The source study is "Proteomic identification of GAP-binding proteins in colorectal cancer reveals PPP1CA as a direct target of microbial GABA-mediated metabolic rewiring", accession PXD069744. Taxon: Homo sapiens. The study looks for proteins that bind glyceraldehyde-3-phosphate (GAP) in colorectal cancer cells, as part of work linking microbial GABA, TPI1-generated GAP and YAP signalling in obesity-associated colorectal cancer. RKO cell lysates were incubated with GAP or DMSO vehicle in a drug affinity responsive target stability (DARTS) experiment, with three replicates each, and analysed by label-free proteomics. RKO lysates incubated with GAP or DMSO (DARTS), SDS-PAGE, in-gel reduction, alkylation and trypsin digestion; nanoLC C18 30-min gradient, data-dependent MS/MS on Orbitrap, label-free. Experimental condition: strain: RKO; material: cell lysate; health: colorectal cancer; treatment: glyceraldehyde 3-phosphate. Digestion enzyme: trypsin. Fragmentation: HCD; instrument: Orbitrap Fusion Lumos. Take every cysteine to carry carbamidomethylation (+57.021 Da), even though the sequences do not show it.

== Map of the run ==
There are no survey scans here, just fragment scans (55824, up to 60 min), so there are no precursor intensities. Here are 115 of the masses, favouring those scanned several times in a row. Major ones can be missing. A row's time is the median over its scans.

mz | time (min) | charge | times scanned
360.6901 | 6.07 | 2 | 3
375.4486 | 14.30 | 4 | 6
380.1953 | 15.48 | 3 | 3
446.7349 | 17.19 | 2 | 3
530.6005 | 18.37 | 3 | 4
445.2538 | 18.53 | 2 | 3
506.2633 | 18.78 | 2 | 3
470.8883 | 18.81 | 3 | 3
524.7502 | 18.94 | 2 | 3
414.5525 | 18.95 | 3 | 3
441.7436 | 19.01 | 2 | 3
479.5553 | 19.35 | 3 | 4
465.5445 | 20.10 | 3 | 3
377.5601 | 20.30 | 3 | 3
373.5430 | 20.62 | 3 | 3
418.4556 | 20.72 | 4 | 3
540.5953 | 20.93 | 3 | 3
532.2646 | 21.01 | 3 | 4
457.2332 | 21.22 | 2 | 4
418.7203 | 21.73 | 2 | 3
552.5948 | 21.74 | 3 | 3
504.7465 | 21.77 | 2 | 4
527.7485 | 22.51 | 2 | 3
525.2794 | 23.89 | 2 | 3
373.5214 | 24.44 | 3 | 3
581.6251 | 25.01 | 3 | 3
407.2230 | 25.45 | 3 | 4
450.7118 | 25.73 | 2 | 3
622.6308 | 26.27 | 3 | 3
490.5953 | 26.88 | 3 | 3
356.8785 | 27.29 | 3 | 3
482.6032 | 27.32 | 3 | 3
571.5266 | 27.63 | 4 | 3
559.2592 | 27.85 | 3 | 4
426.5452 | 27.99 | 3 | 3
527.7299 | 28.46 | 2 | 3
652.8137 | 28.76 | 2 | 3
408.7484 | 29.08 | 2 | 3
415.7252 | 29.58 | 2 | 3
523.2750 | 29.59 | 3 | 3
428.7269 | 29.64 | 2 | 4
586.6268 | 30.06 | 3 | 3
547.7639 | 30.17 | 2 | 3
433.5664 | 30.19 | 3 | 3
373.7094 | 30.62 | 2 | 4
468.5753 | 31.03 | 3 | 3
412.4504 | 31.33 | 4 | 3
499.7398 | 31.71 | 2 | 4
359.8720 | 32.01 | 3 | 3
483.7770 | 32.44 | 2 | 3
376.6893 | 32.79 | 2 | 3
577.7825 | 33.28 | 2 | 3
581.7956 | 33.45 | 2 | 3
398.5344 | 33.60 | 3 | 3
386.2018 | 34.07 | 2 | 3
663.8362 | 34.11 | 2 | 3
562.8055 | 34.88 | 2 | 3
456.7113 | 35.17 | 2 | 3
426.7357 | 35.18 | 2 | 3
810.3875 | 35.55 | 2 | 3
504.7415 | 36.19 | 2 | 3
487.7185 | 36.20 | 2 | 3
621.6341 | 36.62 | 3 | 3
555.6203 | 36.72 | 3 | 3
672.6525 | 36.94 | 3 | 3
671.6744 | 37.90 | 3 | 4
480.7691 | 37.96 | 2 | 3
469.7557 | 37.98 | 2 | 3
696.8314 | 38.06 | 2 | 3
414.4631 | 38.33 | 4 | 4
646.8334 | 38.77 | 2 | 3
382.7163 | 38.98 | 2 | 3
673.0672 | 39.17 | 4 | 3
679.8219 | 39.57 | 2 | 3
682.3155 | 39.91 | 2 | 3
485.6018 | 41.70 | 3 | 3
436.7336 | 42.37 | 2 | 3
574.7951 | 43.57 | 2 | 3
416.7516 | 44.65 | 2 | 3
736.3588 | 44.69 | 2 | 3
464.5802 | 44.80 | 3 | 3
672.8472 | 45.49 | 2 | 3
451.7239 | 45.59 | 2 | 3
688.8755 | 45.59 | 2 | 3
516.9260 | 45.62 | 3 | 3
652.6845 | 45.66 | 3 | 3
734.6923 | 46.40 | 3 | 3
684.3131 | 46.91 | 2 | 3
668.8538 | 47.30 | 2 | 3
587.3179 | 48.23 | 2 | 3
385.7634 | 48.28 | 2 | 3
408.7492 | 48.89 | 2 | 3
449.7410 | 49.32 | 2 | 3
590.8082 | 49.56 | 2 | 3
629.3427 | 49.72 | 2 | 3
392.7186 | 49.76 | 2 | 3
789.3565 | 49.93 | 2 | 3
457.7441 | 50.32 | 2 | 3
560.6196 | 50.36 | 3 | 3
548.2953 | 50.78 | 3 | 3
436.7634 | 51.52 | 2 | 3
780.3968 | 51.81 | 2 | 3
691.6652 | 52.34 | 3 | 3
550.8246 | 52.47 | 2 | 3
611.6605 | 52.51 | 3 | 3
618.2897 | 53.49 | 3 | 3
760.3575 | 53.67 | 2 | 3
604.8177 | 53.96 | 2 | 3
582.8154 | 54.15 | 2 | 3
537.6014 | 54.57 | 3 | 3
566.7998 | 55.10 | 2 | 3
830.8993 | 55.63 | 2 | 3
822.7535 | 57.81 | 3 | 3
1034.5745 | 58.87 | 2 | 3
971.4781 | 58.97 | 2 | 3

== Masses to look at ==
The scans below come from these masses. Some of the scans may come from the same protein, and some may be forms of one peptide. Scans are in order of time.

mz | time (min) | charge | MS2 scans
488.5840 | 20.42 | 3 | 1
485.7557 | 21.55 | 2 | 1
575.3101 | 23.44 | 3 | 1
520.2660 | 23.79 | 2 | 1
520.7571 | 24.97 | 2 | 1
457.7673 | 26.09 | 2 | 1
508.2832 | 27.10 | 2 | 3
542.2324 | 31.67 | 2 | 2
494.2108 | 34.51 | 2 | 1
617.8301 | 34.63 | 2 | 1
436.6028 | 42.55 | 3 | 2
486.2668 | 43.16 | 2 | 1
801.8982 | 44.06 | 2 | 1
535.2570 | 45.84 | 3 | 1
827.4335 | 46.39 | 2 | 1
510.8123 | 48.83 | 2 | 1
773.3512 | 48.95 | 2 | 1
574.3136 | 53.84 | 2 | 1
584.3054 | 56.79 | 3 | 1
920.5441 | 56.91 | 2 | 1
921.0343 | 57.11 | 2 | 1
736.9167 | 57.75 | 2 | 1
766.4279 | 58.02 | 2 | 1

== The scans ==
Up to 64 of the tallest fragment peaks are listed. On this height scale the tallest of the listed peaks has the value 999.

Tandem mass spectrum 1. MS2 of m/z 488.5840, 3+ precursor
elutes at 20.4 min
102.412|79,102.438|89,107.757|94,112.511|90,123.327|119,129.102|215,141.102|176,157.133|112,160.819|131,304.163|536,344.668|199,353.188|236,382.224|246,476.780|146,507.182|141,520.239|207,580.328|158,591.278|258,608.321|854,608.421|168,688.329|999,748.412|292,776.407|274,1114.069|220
Possible peptides:
- ARPGPEPAPATDER (0.99)
Interpreted peaks:
y2	304.16
y6^2	344.67
b7^2	353.19
b4	382.22
y4	520.24
y5	591.28
b6	608.32
y6	688.33
a8	748.41
b8	776.41

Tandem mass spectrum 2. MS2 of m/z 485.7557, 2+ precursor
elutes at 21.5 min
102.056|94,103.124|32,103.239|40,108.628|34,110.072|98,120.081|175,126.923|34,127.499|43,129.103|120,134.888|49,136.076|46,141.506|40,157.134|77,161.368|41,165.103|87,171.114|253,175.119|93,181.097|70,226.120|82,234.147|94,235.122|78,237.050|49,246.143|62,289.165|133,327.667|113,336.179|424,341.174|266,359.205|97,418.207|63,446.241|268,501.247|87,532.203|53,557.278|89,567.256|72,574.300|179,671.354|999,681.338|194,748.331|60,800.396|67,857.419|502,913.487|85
Possible peptides:
- IGEPQSPSR (0.99)
Interpreted peaks:
immonium E	102.06
b2	171.11
y1	175.12
int. PQ	226.12
y6-NH3^2	327.67
y6^2	336.18
y3	359.21
y4	446.24
y5-NH3	557.28
y5	574.30
y6	671.35
y7	800.40
y8	857.42

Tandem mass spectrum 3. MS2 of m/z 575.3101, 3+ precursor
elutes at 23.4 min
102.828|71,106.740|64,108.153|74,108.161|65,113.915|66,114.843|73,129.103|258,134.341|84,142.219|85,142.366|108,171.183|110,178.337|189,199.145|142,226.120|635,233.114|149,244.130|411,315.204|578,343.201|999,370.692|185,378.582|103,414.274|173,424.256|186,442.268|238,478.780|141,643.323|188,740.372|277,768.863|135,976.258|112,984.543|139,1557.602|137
Possible peptides:
- AKIQ[Deamidated]DKEGIPPDQQR (0.70)
Interpreted peaks:
b6^2	343.20
y6^2	370.69
a4	414.27
b4-H2O	424.26
b4	442.27
y5	643.32
y6	740.37
b9	984.54

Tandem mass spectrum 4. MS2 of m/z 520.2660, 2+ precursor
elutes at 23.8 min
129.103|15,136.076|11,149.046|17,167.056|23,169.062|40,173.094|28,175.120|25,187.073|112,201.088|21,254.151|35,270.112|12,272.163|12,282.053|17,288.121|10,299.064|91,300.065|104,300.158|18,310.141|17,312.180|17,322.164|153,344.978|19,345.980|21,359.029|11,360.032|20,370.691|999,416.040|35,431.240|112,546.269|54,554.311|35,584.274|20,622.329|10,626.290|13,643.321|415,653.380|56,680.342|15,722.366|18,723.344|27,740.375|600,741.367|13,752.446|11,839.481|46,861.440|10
Possible peptides:
- EGIPPDQQR (0.99)
Interpreted peaks:
b2-H2O	169.06
y1	175.12
b2	187.07
a3	272.16
b3	300.16
int. PPD	310.14
y5^2	322.16
y6^2	370.69
y3	431.24
y4	546.27
y5-NH3	626.29
y5	643.32
y6-H2O	722.37
y6-NH3	723.34
y6	740.38
Probably co-isolated: AESVVLEHR (2+), giving b2 201.09, b3 288.12, y2 312.18, y4 554.31, y5 653.38, y6 752.45, y7 839.48

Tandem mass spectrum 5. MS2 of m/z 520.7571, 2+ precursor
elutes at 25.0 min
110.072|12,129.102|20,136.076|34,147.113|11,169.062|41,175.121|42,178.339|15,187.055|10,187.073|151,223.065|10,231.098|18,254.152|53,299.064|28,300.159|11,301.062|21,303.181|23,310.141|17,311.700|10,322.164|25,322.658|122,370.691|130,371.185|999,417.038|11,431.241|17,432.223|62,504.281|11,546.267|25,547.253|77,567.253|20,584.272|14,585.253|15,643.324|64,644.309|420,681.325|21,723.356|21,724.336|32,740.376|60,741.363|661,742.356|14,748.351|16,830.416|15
Compared with scan 4, the neutral mass is about 0.98 Da heavier. Shared peaks include that scan's b2, b3 and y1. Moved by the same mass, divided by the ion's charge: scan 4's y3 to 432.22, y4 to 547.25, y5 to 644.31, y5^2 to 322.66, y6 to 741.36.
Possible peptides:
- EGIPPDQ[Deamidated]QR (0.90)
- EGIPPDQQ[Deamidated]R (0.05)
Interpreted peaks for the leading candidate:
b2-H2O	169.06
y1	175.12
b2	187.07
b3	300.16
y2	303.18
int. PPD	310.14
y5^2	322.66
y6^2	371.19
y3	432.22
y4	547.25
y5	644.31
y6-H2O	723.36
y6-NH3	724.34
y6	741.36

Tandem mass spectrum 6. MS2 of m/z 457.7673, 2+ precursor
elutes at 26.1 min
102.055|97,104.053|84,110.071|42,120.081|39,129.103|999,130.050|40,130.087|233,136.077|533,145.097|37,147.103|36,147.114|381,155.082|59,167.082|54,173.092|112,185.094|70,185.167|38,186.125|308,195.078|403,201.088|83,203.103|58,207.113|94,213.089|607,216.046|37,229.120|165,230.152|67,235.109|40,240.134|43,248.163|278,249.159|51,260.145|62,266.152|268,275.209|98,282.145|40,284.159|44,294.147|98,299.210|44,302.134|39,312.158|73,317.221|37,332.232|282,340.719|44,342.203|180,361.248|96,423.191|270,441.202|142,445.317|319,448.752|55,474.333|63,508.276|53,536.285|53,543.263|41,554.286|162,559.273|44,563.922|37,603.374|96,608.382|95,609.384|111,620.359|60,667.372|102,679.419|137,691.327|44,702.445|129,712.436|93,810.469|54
Possible peptides:
- DPLDILTK (0.98)
Interpreted peaks:
y1-H2O	129.10
y1-NH3	130.09
y1	147.11
a2	185.09
b2-H2O	195.08
b2	213.09
y2-H2O	230.15
y2	248.16
int. LDI	342.20
y3	361.25
b4-H2O	423.19
b4	441.20
y4	474.33
b5	554.29
b6	667.37
y6	702.45

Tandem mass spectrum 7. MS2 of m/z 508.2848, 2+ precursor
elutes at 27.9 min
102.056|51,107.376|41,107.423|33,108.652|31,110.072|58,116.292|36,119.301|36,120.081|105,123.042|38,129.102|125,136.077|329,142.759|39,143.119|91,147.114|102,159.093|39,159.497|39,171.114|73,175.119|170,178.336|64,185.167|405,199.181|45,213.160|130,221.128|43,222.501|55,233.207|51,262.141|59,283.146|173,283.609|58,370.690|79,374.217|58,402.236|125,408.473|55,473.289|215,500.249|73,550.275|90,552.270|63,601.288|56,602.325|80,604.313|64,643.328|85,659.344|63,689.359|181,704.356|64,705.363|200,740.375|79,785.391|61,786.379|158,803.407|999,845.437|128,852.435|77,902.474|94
Possible peptides:
- LVNSQ[Deamidated]GQLR (0.98)
Interpreted peaks:
y1	175.12
a2	185.17
b2	213.16
y4	473.29
y5	602.33
y6	689.36
y7-H2O	785.39
y7-NH3	786.38
y7	803.41
y8	902.47

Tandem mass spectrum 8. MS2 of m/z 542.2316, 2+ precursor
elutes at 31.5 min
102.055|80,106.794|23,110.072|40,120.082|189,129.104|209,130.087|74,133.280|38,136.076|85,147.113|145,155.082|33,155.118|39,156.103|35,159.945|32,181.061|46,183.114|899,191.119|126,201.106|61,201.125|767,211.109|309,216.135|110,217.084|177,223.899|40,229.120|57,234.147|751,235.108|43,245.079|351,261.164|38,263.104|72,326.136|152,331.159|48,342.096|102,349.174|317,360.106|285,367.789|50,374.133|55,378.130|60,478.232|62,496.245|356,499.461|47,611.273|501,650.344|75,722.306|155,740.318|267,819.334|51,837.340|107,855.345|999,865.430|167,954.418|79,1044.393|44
Possible peptides:
- EVDEDFDSK (0.99)
Interpreted peaks:
a1	102.06
immonium F	120.08
y1-H2O	129.10
y1-NH3	130.09
y1	147.11
a2	201.13
b2-H2O	211.11
y2-H2O	216.14
int. DE-CO	217.08
b2	229.12
y2	234.15
int. DF-CO	235.11
int. DE	245.08
int. DF	263.10
b3-H2O	326.14
int. DED-H2O	342.10
y3	349.17
int. DED	360.11
y4-H2O	478.23
y4	496.25
y5	611.27
y6-H2O	722.31
y6	740.32
y7-H2O	837.34
y7	855.35
y8	954.42

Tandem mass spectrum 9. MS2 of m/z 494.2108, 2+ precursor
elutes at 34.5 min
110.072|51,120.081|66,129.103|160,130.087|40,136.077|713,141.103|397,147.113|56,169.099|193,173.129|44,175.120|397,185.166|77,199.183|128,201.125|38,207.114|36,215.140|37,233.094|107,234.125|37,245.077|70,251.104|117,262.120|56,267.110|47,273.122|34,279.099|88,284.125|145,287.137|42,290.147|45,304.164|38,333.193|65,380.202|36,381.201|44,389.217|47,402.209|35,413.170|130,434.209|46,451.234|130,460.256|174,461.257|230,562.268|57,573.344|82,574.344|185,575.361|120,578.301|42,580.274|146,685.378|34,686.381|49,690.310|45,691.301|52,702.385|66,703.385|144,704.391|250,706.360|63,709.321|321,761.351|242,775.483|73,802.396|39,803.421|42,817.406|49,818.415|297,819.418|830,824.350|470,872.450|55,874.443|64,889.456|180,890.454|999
Possible peptides:
- YDEEFQ[Deamidated]R (0.99)
Interpreted peaks:
immonium F	120.08
immonium Y	136.08
y1	175.12
a2	251.10
b2	279.10
y2-NH3	287.14
y2	304.16
y3-NH3	434.21
y3	451.23
y4-H2O	562.27
y4	580.27
y5	709.32
y6	824.35

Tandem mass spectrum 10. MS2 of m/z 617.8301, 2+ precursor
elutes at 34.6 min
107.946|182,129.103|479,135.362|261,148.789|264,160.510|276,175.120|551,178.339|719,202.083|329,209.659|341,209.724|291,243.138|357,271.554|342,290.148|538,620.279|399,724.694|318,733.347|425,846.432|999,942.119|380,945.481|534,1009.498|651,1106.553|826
Possible peptides:
- KPYLISGADDR (0.99)
Interpreted peaks:
y1	175.12
y2	290.15
y7	733.35
y8	846.43
y9	1009.50
y10	1106.55

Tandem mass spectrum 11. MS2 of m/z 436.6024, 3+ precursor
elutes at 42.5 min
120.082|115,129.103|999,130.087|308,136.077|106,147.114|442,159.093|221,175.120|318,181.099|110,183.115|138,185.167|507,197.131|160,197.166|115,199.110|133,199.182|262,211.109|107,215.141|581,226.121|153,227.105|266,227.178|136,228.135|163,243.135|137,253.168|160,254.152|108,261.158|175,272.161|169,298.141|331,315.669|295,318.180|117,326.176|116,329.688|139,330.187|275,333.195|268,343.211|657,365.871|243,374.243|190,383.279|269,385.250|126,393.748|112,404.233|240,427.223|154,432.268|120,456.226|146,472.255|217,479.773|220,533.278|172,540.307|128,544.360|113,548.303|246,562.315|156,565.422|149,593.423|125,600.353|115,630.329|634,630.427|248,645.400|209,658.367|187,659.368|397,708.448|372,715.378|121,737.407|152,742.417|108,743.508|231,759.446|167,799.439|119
Possible peptides:
- LRLPLDKEPAR (0.99)
Interpreted peaks:
y1	175.12
b2-NH3	253.17
y3	343.21
b3	383.28
y4	472.26
a5	565.42
b5	593.42
y5	600.35
b6	708.45
y6	715.38

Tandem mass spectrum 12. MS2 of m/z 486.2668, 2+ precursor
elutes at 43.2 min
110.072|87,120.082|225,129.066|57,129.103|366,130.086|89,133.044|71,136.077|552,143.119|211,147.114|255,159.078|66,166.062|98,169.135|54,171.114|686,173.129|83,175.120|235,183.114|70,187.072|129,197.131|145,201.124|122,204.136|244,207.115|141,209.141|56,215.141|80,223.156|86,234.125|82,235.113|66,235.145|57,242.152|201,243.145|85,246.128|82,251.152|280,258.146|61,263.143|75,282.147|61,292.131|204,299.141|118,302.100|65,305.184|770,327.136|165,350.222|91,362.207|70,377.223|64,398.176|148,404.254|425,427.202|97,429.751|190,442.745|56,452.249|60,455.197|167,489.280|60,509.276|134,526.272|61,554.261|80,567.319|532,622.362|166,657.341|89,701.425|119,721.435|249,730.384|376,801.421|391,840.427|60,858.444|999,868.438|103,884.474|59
Possible peptides:
- LGAYYVTGK (0.99)
Interpreted peaks:
int. GA	129.07
y1-H2O	129.10
y1-NH3	130.09
immonium Y	136.08
a2	143.12
y1	147.11
int. TG	159.08
b2	171.11
int. VT-CO	173.13
int. VT-H2O	183.11
int. VT	201.12
y2	204.14
int. YV-CO	235.15
b3	242.15
int. VTG	258.15
int. YV	263.14
int. GAY	292.13
int. YY-CO	299.14
y3	305.18
int. YY	327.14
int. AYY	398.18
y4	404.25
int. GAYY	455.20
y5	567.32
y6	730.38
y7	801.42
y8-H2O	840.43
y8	858.44

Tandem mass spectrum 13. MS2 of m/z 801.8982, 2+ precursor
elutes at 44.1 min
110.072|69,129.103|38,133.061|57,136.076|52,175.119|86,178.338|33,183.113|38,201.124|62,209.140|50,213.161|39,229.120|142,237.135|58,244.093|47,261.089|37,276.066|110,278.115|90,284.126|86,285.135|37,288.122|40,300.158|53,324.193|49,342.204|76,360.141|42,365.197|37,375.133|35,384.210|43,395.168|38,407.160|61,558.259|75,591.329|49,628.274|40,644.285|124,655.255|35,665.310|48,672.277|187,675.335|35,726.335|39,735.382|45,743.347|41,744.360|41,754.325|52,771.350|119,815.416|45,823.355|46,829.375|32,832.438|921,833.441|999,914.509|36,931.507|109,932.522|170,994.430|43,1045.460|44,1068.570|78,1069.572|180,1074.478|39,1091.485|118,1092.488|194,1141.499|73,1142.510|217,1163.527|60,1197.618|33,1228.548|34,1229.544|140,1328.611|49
Possible peptides:
- YNEQHVPGSPFTAR (0.90)
Interpreted peaks:
immonium H	110.07
immonium Y	136.08
y1	175.12
b2-NH3	261.09
b2	278.12
int. QHV	365.20
int. EQH	395.17
b3	407.16
y5	591.33
a5	644.29
b5-NH3	655.26
b5	672.28
y7	735.38
b6-NH3	754.33
b6	771.35
y8-NH3	815.42
y8	832.44
y9	931.51
b9-H2O	994.43
y10	1068.57
b10-H2O	1091.49
b10-NH3	1092.49

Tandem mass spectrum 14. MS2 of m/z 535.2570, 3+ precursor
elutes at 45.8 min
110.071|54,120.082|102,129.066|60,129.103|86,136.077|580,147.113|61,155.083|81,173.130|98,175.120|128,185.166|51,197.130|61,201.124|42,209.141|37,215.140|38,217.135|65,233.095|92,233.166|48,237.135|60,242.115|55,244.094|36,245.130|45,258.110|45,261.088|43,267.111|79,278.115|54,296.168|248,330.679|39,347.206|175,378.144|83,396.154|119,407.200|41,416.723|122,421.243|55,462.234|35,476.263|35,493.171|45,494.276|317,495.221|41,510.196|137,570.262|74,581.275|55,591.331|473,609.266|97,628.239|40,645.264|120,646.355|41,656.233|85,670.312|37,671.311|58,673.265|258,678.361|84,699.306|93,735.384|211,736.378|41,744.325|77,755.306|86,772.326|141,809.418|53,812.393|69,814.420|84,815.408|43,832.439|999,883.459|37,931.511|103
Against scan 13, this peptide measures about 0.97 Da heavier. Shared peaks include that scan's b2, y1, y5, y7, y8 and y9. Moved by the same mass: scan 13's b6 to 772.33.
Possible peptides:
- YNEQ[Deamidated]HVPGSPFTAR (0.90)
Interpreted peaks:
immonium H	110.07
immonium F	120.08
immonium Y	136.08
int. PG	155.08
y1	175.12
int. VP	197.13
int. HV-CO	209.14
int. PF-CO	217.14
int. HV	237.14
int. PGS	242.12
int. NE	244.09
int. PF	245.13
b2-NH3	261.09
int. Q[Deamidated]H	267.11
b2	278.12
y5^2	296.17
y6-H2O^2	330.68
y3	347.21
int. EQ[Deamidated]H-H2O	378.14
int. EQ[Deamidated]H	396.15
y8^2	416.72
y4-H2O	476.26
y4	494.28
int. EQ[Deamidated]HV	495.22
int. NEQ[Deamidated]H	510.20
y5	591.33
a5	645.26
b5-NH3	656.23
b5	673.27
y6	678.36
y7	735.38
b6-NH3	755.31
b6	772.33
y8-H2O	814.42
y8-NH3	815.41
y8	832.44
y9	931.51

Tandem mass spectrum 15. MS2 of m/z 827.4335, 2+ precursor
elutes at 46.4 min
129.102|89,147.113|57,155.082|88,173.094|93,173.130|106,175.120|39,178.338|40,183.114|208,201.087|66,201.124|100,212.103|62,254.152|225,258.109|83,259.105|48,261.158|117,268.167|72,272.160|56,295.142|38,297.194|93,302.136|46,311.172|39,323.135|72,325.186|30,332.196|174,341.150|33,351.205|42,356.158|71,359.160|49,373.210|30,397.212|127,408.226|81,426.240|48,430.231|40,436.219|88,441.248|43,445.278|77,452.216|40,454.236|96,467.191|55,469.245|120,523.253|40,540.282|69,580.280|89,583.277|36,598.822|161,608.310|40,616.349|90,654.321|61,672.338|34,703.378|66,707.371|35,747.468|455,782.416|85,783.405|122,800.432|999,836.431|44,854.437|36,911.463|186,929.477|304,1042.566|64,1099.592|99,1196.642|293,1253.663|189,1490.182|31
Possible peptides:
- VTAQ[Deamidated]GPGLEPSGNIANK (0.98)
Interpreted peaks:
y1-H2O	129.10
y1	147.11
int. GP	155.08
int. TA	173.09
a2	173.13
b2-H2O	183.11
int. AQ[Deamidated]	201.09
b2	201.12
int. GPG	212.10
b3-H2O	254.15
int. AQ[Deamidated]G	258.11
int. SGN	259.11
y2	261.16
int. PGL	268.17
b3	272.16
int. TAQ[Deamidated]	302.14
y3	332.20
int. Q[Deamidated]GPG	341.15
int. PSGN	356.16
int. TAQ[Deamidated]G	359.16
int. PGLE	397.21
y4	445.28
int. PSGNI	469.25
int. PSGNIA	540.28
y12^2	598.82
y6	616.35
y7	703.38
b8-H2O	707.37
y8-H2O	782.42
y8-NH3	783.41
y8	800.43
b9-H2O	836.43
b9	854.44
y9-H2O	911.46
y9	929.48
y10	1042.57
y11	1099.59
y12	1196.64
y13	1253.66

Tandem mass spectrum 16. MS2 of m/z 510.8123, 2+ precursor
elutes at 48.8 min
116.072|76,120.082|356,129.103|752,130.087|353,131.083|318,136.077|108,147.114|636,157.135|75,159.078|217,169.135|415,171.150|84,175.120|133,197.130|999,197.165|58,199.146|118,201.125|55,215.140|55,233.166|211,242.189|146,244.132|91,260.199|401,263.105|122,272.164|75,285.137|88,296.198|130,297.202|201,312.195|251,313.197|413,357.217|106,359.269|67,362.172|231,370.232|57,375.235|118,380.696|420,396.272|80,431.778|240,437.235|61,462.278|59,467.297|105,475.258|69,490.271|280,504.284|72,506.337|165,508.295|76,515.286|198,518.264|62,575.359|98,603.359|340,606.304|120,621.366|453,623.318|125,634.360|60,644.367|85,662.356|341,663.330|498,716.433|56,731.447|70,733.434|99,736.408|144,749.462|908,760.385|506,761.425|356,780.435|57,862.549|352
Possible peptides:
- SAIKDFVLK (0.99)
Interpreted peaks:
immonium F	120.08
y1-H2O	129.10
y1-NH3	130.09
a2	131.08
y1	147.11
b2	159.08
y2-H2O	242.19
int. KD	244.13
y2	260.20
int. DF	263.11
b3	272.16
int. IKD	357.22
y3	359.27
int. DFV	362.17
y6^2	375.24
y7^2	431.78
y8^2	467.30
int. DFVL	475.26
int. KDFV	490.27
int. IKDF	504.28
y4	506.34
b5	515.29
y5-H2O	603.36
y5	621.37
a6	634.36
b6	662.36
y6-H2O	731.45
a7	733.43
y6	749.46
b7	761.43
y7	862.55

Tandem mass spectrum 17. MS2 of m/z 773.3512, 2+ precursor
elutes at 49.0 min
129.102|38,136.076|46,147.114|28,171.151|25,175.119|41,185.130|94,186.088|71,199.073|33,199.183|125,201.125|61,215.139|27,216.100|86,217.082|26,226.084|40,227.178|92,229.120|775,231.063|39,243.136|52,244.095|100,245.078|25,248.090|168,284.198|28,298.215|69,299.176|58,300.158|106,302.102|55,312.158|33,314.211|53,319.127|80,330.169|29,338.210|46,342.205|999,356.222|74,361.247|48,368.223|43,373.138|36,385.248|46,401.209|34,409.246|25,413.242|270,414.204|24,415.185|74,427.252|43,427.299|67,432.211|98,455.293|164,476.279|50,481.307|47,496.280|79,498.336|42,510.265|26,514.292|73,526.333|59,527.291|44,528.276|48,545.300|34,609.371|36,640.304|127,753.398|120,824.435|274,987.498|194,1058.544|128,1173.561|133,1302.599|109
Possible peptides:
- NEQ[Deamidated]DAYAINSYTR (0.98)
Interpreted peaks:
immonium Y	136.08
y1	175.12
a2	216.10
b2-H2O	226.08
b2	244.10
int. AIN	299.18
b3	373.14
y5	640.30
y6	753.40
y7	824.44
y8	987.50
y9	1058.54
y10	1173.56
y11	1302.60

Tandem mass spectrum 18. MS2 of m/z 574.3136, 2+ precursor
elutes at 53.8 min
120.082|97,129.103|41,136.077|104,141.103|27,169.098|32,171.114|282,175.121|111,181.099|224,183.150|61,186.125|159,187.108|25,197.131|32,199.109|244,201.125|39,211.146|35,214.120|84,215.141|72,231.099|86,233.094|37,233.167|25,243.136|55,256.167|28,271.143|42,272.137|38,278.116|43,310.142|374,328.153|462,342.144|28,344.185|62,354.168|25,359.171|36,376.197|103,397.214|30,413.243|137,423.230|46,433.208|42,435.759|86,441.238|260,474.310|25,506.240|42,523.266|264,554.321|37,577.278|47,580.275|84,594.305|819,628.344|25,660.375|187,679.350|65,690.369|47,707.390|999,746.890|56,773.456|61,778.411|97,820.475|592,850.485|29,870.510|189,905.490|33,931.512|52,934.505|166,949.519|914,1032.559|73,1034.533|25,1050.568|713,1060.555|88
Possible peptides:
- PTEIIAFSNR (0.99)
Interpreted peaks:
immonium F	120.08
a2	171.11
y1	175.12
b2-H2O	181.10
b2	199.11
int. EI-CO	215.14
int. TE	231.10
int. EI	243.14
y2-NH3	272.14
b3-H2O	310.14
b3	328.15
int. TEI	344.19
y3-NH3	359.17
y3	376.20
a4	413.24
b4-H2O	423.23
b4	441.24
y4-NH3	506.24
y4	523.27
b5	554.32
y5-NH3	577.28
y5	594.31
y6-NH3	690.37
y6	707.39
y7	820.48
y8-H2O	931.51
y8	949.52
y9-H2O	1032.56
y9	1050.57

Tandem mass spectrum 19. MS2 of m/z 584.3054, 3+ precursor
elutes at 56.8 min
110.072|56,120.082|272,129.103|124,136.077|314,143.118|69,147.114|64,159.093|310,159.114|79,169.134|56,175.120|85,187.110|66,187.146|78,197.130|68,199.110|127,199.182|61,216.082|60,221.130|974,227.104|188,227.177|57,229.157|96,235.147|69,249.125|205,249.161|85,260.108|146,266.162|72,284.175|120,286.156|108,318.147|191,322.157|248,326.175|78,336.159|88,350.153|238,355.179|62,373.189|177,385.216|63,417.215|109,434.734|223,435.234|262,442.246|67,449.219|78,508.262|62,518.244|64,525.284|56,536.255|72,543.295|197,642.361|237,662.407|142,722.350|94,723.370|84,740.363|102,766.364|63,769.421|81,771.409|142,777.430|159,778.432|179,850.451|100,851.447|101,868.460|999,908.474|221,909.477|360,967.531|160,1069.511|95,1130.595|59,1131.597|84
Possible peptides:
- TFSVWYVPEVTGTHK (0.99)
Interpreted peaks:
immonium H	110.07
immonium F	120.08
y1-H2O	129.10
immonium Y	136.08
y1	147.11
immonium W	159.09
int. SV-CO	159.11
int. VP-CO	169.13
int. SV	187.11
int. VP	197.13
int. PE-CO	199.11
a2	221.13
int. PE	227.10
b2	249.13
y2-H2O	266.16
y2	284.18
int. VW	286.16
b3-H2O	318.15
int. WY-CO	322.16
int. VPE	326.18
b3	336.16
int. WY	350.15
int. SVW-H2O	355.18
int. SVW	373.19
b4-H2O	417.22
y8^2	434.73
y4	442.25
int. VWY	449.22
y5-H2O	525.28
int. SVWY	536.26
y5	543.30
y6	642.36
b6-H2O	766.36
y7	771.41
y8-H2O	850.45
y8-H2O 13C	851.45
y8	868.46
y9	967.53
y10	1130.60

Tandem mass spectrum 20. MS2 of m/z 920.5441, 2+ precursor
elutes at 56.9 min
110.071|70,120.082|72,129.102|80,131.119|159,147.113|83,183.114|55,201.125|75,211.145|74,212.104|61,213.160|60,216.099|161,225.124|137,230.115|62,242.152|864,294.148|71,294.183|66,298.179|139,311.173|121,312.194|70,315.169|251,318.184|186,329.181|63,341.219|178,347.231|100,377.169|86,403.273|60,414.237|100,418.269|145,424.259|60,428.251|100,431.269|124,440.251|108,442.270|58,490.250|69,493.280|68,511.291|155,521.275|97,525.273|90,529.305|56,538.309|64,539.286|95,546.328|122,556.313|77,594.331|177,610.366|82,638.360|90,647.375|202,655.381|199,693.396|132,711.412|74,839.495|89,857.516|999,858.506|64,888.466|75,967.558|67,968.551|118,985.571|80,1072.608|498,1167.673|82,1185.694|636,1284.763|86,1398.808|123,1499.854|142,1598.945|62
Possible peptides:
- LQVTNVLSQPLTQATVK (0.90)
Interpreted peaks:
y1-H2O	129.10
y1	147.11
int. VT-H2O	183.11
int. VT	201.13
int. PL	211.15
int. TQ-H2O	212.10
int. VL	213.16
int. TN	216.10
b2-NH3	225.12
int. TQ	230.12
b2	242.15
int. PLT-H2O	294.18
int. QVT-H2O	311.17
int. PLT	312.19
int. VTN	315.17
int. QVT	329.18
b3	341.22
y3	347.23
int. VTNV	414.24
y4	418.27
b4-H2O	424.26
int. TNVL	428.25
int. QPLT	440.25
b4	442.27
int. PLTQA	511.29
y5-NH3	529.31
b5-H2O	538.31
b5-NH3	539.29
y5	546.33
b5	556.31
b6-NH3	638.36
y6	647.38
b6	655.38
y8-H2O	839.50
y8	857.52
y9-H2O	967.56
y9-NH3	968.55
y9	985.57
y10	1072.61
y11-H2O	1167.67
y11	1185.69
y12	1284.76
y13	1398.81
y14	1499.85

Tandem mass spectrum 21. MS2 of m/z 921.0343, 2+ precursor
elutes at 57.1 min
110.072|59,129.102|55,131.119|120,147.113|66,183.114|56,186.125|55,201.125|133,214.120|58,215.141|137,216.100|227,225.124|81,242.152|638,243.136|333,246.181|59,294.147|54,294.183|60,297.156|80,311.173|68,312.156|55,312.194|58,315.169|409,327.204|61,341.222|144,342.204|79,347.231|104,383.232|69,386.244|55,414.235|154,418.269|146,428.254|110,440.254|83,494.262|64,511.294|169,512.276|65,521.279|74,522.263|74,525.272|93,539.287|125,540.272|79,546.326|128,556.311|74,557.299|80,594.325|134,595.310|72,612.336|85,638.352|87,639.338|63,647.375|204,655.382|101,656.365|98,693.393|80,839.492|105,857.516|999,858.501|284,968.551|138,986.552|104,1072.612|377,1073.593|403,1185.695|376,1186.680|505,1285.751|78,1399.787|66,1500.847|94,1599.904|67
Compared with scan 20, the neutral mass is about 0.98 Da heavier. Shared peaks include scan 20's b5, b6, y1, y3, y4, y5, y6 and y8. Shifted by that mass: scan 20's y9 to 986.55, y10 to 1073.59, y11 to 1186.68, y12 to 1285.75, y13 to 1399.79.
Possible peptides:
- LQVTNVLSQ[Deamidated]PLTQATVK (0.70)
- LQVTN[Deamidated]VLSQPLTQATVK (0.25)
Interpreted peaks for the leading candidate:
y1-H2O	129.10
y1	147.11
int. VT-H2O	183.11
int. NV-CO	186.13
int. VT	201.13
int. NV	214.12
int. LT	215.14
int. TN	216.10
b2-NH3	225.12
b2	242.15
y2	246.18
int. PLT-H2O	294.18
int. VTN-H2O	297.16
int. PLT	312.19
int. VTN	315.17
int. NVL	327.20
b3	341.22
y3	347.23
int. VTNV	414.24
y4	418.27
int. TNVL	428.25
int. PLTQ	440.25
int. PLTQA	511.29
b5-NH3	539.29
y5	546.33
b5	556.31
int. PLTQAT	612.34
b6-NH3	638.35
y6	647.38
b6	655.38
y8-H2O	839.49
y8	857.52
y9-H2O	968.55
y9	986.55
y10	1073.59
y11	1186.68
y12	1285.75
y13	1399.79
y14	1500.85
y15	1599.90

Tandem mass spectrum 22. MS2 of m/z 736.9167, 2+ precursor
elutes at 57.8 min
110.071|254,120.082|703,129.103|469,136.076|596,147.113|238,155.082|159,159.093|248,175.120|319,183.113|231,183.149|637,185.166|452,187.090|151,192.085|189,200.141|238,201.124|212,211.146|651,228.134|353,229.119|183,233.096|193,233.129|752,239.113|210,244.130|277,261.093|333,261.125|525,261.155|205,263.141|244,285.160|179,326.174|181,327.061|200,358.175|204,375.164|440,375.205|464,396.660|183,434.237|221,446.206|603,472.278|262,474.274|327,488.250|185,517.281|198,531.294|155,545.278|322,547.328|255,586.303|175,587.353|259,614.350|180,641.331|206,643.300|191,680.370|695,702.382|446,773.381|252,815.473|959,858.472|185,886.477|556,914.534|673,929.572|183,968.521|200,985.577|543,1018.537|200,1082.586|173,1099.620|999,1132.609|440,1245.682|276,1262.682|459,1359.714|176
Possible peptides:
- IPYNAVLDLVNNK (0.99)
Interpreted peaks:
y1-H2O	129.10
immonium Y	136.08
y1	147.11
a2	183.15
int. LD-CO	201.12
b2	211.15
int. LD	229.12
int. PY-CO	233.13
y2-NH3	244.13
int. PY	261.13
y2	261.16
y3-NH3	358.18
y3	375.21
int. PYNA	446.21
y4	474.27
b4	488.25
int. PYNAV	545.28
y5	587.35
b6-NH3	641.33
y12^2	680.37
y6	702.38
y7	815.47
a8	858.47
b8	886.48
y8	914.53
y9	985.58
y10-NH3	1082.59
y10	1099.62
y11	1262.68
y12	1359.71

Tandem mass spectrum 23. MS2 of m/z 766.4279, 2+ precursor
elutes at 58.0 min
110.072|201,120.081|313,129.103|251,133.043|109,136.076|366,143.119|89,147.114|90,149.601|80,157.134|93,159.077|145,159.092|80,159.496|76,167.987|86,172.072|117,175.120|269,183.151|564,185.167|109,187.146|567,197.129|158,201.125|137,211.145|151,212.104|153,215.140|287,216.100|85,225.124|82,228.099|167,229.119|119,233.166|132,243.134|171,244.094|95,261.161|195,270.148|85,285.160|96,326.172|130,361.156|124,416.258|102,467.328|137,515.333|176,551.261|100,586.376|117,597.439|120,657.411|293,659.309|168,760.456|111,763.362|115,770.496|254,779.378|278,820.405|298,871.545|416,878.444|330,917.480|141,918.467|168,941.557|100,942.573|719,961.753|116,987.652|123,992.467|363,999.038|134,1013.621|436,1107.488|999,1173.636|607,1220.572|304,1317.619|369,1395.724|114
Possible peptides:
- SASLCAATLAAVLQR (0.90)
Interpreted peaks:
immonium C(cam)	133.04
b2	159.08
y1	175.12
b3-H2O	228.10
int. SLC	361.16
y3	416.26
y4	515.33
y5	586.38
y6	657.41
y7	770.50
y8	871.55
y9	942.57
y10	1013.62
y11	1173.64
Probably co-isolated: TIPIDGDFFSYTR (2+), giving b2 215.14, y6 820.41, y9 1107.49, y10 1220.57, y11 1317.62

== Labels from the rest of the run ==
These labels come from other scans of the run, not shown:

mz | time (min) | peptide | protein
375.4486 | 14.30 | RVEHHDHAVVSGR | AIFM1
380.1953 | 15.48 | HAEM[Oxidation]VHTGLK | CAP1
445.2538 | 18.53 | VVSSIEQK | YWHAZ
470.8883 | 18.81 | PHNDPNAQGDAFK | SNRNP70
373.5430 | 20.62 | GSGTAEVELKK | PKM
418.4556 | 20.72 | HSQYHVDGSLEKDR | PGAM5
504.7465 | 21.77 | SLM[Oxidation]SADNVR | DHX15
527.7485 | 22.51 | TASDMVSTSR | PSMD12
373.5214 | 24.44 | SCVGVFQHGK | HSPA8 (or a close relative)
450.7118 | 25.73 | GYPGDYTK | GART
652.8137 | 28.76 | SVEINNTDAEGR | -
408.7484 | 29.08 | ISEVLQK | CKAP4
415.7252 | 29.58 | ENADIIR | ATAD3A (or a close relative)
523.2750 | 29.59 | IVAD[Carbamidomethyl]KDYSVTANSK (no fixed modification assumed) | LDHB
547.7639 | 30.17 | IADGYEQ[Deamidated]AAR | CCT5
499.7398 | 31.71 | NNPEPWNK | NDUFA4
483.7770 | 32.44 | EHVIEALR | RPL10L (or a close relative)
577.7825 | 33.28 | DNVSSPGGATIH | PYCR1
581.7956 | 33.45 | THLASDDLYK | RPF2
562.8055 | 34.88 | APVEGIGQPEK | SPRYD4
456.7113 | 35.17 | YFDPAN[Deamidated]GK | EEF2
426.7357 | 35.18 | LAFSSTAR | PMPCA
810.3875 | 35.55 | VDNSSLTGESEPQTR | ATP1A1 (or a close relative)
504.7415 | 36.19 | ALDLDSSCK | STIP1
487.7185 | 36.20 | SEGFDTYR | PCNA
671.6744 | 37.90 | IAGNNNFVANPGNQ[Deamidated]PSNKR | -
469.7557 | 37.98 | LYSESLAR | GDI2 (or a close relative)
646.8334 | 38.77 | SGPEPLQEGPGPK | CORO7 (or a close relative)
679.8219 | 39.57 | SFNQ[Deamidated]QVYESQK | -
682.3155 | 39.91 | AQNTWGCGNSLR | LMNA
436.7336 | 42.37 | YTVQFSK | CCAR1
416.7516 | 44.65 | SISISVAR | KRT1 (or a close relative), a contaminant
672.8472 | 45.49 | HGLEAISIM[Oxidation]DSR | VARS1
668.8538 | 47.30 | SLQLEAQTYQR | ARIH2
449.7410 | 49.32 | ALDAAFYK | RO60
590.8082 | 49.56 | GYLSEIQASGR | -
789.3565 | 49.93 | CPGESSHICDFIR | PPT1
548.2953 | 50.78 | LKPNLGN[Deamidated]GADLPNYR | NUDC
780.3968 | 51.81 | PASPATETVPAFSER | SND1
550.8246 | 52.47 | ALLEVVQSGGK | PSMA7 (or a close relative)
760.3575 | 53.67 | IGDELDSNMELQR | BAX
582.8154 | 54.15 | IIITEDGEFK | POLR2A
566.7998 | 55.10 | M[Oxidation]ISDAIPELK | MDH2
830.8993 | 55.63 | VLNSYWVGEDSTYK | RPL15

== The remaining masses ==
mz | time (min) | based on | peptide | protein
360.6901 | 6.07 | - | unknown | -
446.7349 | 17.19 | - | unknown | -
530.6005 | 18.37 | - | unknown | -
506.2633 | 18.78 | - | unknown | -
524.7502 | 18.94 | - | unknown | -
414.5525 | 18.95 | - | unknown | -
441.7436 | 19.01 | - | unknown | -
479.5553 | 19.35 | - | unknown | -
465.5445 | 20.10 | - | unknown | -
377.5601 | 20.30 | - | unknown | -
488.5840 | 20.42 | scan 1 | ARPGPEPAPATDER | PLEC
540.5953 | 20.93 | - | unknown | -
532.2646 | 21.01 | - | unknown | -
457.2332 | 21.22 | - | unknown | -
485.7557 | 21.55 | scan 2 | IGEPQSPSR | EFHD2
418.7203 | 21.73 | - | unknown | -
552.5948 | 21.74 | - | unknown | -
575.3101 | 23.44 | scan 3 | AKIQ[Deamidated]DKEGIPPDQQR (uncertain) | RPS27A (or a close relative), if the peptide is right
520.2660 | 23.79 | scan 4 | EGIPPDQQR | RPS27A (or a close relative)
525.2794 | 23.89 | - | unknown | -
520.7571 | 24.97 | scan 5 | EGIPPDQ[Deamidated]QR (site uncertain) | RPS27A (or a close relative)
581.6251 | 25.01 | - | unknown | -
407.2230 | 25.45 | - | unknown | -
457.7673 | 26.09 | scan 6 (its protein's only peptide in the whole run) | DPLDILTK | DMRTA1 (rests on one peptide)
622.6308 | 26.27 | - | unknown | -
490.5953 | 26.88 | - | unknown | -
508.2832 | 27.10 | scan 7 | LVNSQ[Deamidated]GQLR | HDHD5
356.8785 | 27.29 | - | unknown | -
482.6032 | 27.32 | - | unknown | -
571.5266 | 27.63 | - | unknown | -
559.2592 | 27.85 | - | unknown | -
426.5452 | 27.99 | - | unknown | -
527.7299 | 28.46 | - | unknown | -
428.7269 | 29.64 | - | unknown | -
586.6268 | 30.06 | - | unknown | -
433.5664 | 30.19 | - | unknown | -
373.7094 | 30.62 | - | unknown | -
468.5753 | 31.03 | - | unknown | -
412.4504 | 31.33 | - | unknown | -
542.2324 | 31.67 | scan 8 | EVDEDFDSK | EFHD2
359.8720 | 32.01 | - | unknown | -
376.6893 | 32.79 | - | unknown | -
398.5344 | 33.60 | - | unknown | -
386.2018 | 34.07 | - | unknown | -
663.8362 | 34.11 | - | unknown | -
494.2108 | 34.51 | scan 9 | YDEEFQ[Deamidated]R | CSE1L
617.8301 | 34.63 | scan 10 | KPYLISGADDR | COPB2
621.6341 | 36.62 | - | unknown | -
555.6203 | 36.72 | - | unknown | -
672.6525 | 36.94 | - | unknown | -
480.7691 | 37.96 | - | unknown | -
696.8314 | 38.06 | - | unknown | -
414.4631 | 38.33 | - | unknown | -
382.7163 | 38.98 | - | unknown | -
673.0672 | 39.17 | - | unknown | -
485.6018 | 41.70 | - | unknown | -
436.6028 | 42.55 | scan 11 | LRLPLDKEPAR | PLEC
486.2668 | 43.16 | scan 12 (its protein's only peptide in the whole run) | LGAYYVTGK | COA7 (rests on one peptide)
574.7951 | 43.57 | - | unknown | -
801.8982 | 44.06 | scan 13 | YNEQHVPGSPFTAR | FLNA
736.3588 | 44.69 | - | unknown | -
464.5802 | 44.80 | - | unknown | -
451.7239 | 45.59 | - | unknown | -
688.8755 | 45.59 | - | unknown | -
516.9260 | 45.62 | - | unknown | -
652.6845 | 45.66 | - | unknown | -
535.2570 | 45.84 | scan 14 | YNEQ[Deamidated]HVPGSPFTAR | FLNA
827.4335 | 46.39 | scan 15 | VTAQ[Deamidated]GPGLEPSGNIANK | FLNA
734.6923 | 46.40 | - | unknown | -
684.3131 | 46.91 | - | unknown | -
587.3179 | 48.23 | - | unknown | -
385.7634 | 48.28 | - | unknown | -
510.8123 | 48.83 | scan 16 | SAIKDFVLK | PDIA4
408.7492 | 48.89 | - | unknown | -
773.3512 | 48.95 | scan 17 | NEQ[Deamidated]DAYAINSYTR | ACAT1
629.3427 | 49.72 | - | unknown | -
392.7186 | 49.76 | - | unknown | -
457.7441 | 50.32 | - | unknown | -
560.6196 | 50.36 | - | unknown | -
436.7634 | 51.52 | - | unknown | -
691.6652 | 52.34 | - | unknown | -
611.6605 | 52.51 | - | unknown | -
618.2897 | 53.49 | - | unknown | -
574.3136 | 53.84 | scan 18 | PTEIIAFSNR | PRDX2
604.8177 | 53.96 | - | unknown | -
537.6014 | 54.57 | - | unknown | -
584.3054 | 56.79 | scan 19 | TFSVWYVPEVTGTHK | FLNA
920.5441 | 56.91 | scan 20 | LQVTNVLSQPLTQATVK | RPN2
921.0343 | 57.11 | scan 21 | LQVTNVLSQ[Deamidated]PLTQATVK (site uncertain) | RPN2
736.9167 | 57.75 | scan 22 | IPYNAVLDLVNNK | QSOX2
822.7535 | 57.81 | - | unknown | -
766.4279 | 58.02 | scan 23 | SASLCAATLAAVLQR | HK2
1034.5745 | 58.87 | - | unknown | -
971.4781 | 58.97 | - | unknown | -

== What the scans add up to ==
- Scans 1 and 11: 2 peptides of Plectin (PLEC, Q15149). These scans cover residues 164-177 and 1144-1154 of its 4684 residues.
- Scans 2 and 8: 2 peptides of EF-hand domain-containing protein D2 (EFHD2, Q96C19). These scans cover residues 69-77 and 139-147 of its 240 residues.
- Scans 13, 14, 15 and 19: 3 peptides of Filamin-A (FLNA, P21333). These scans cover residues 341-355, 384-400 and 1938-1951 of its 2647 residues.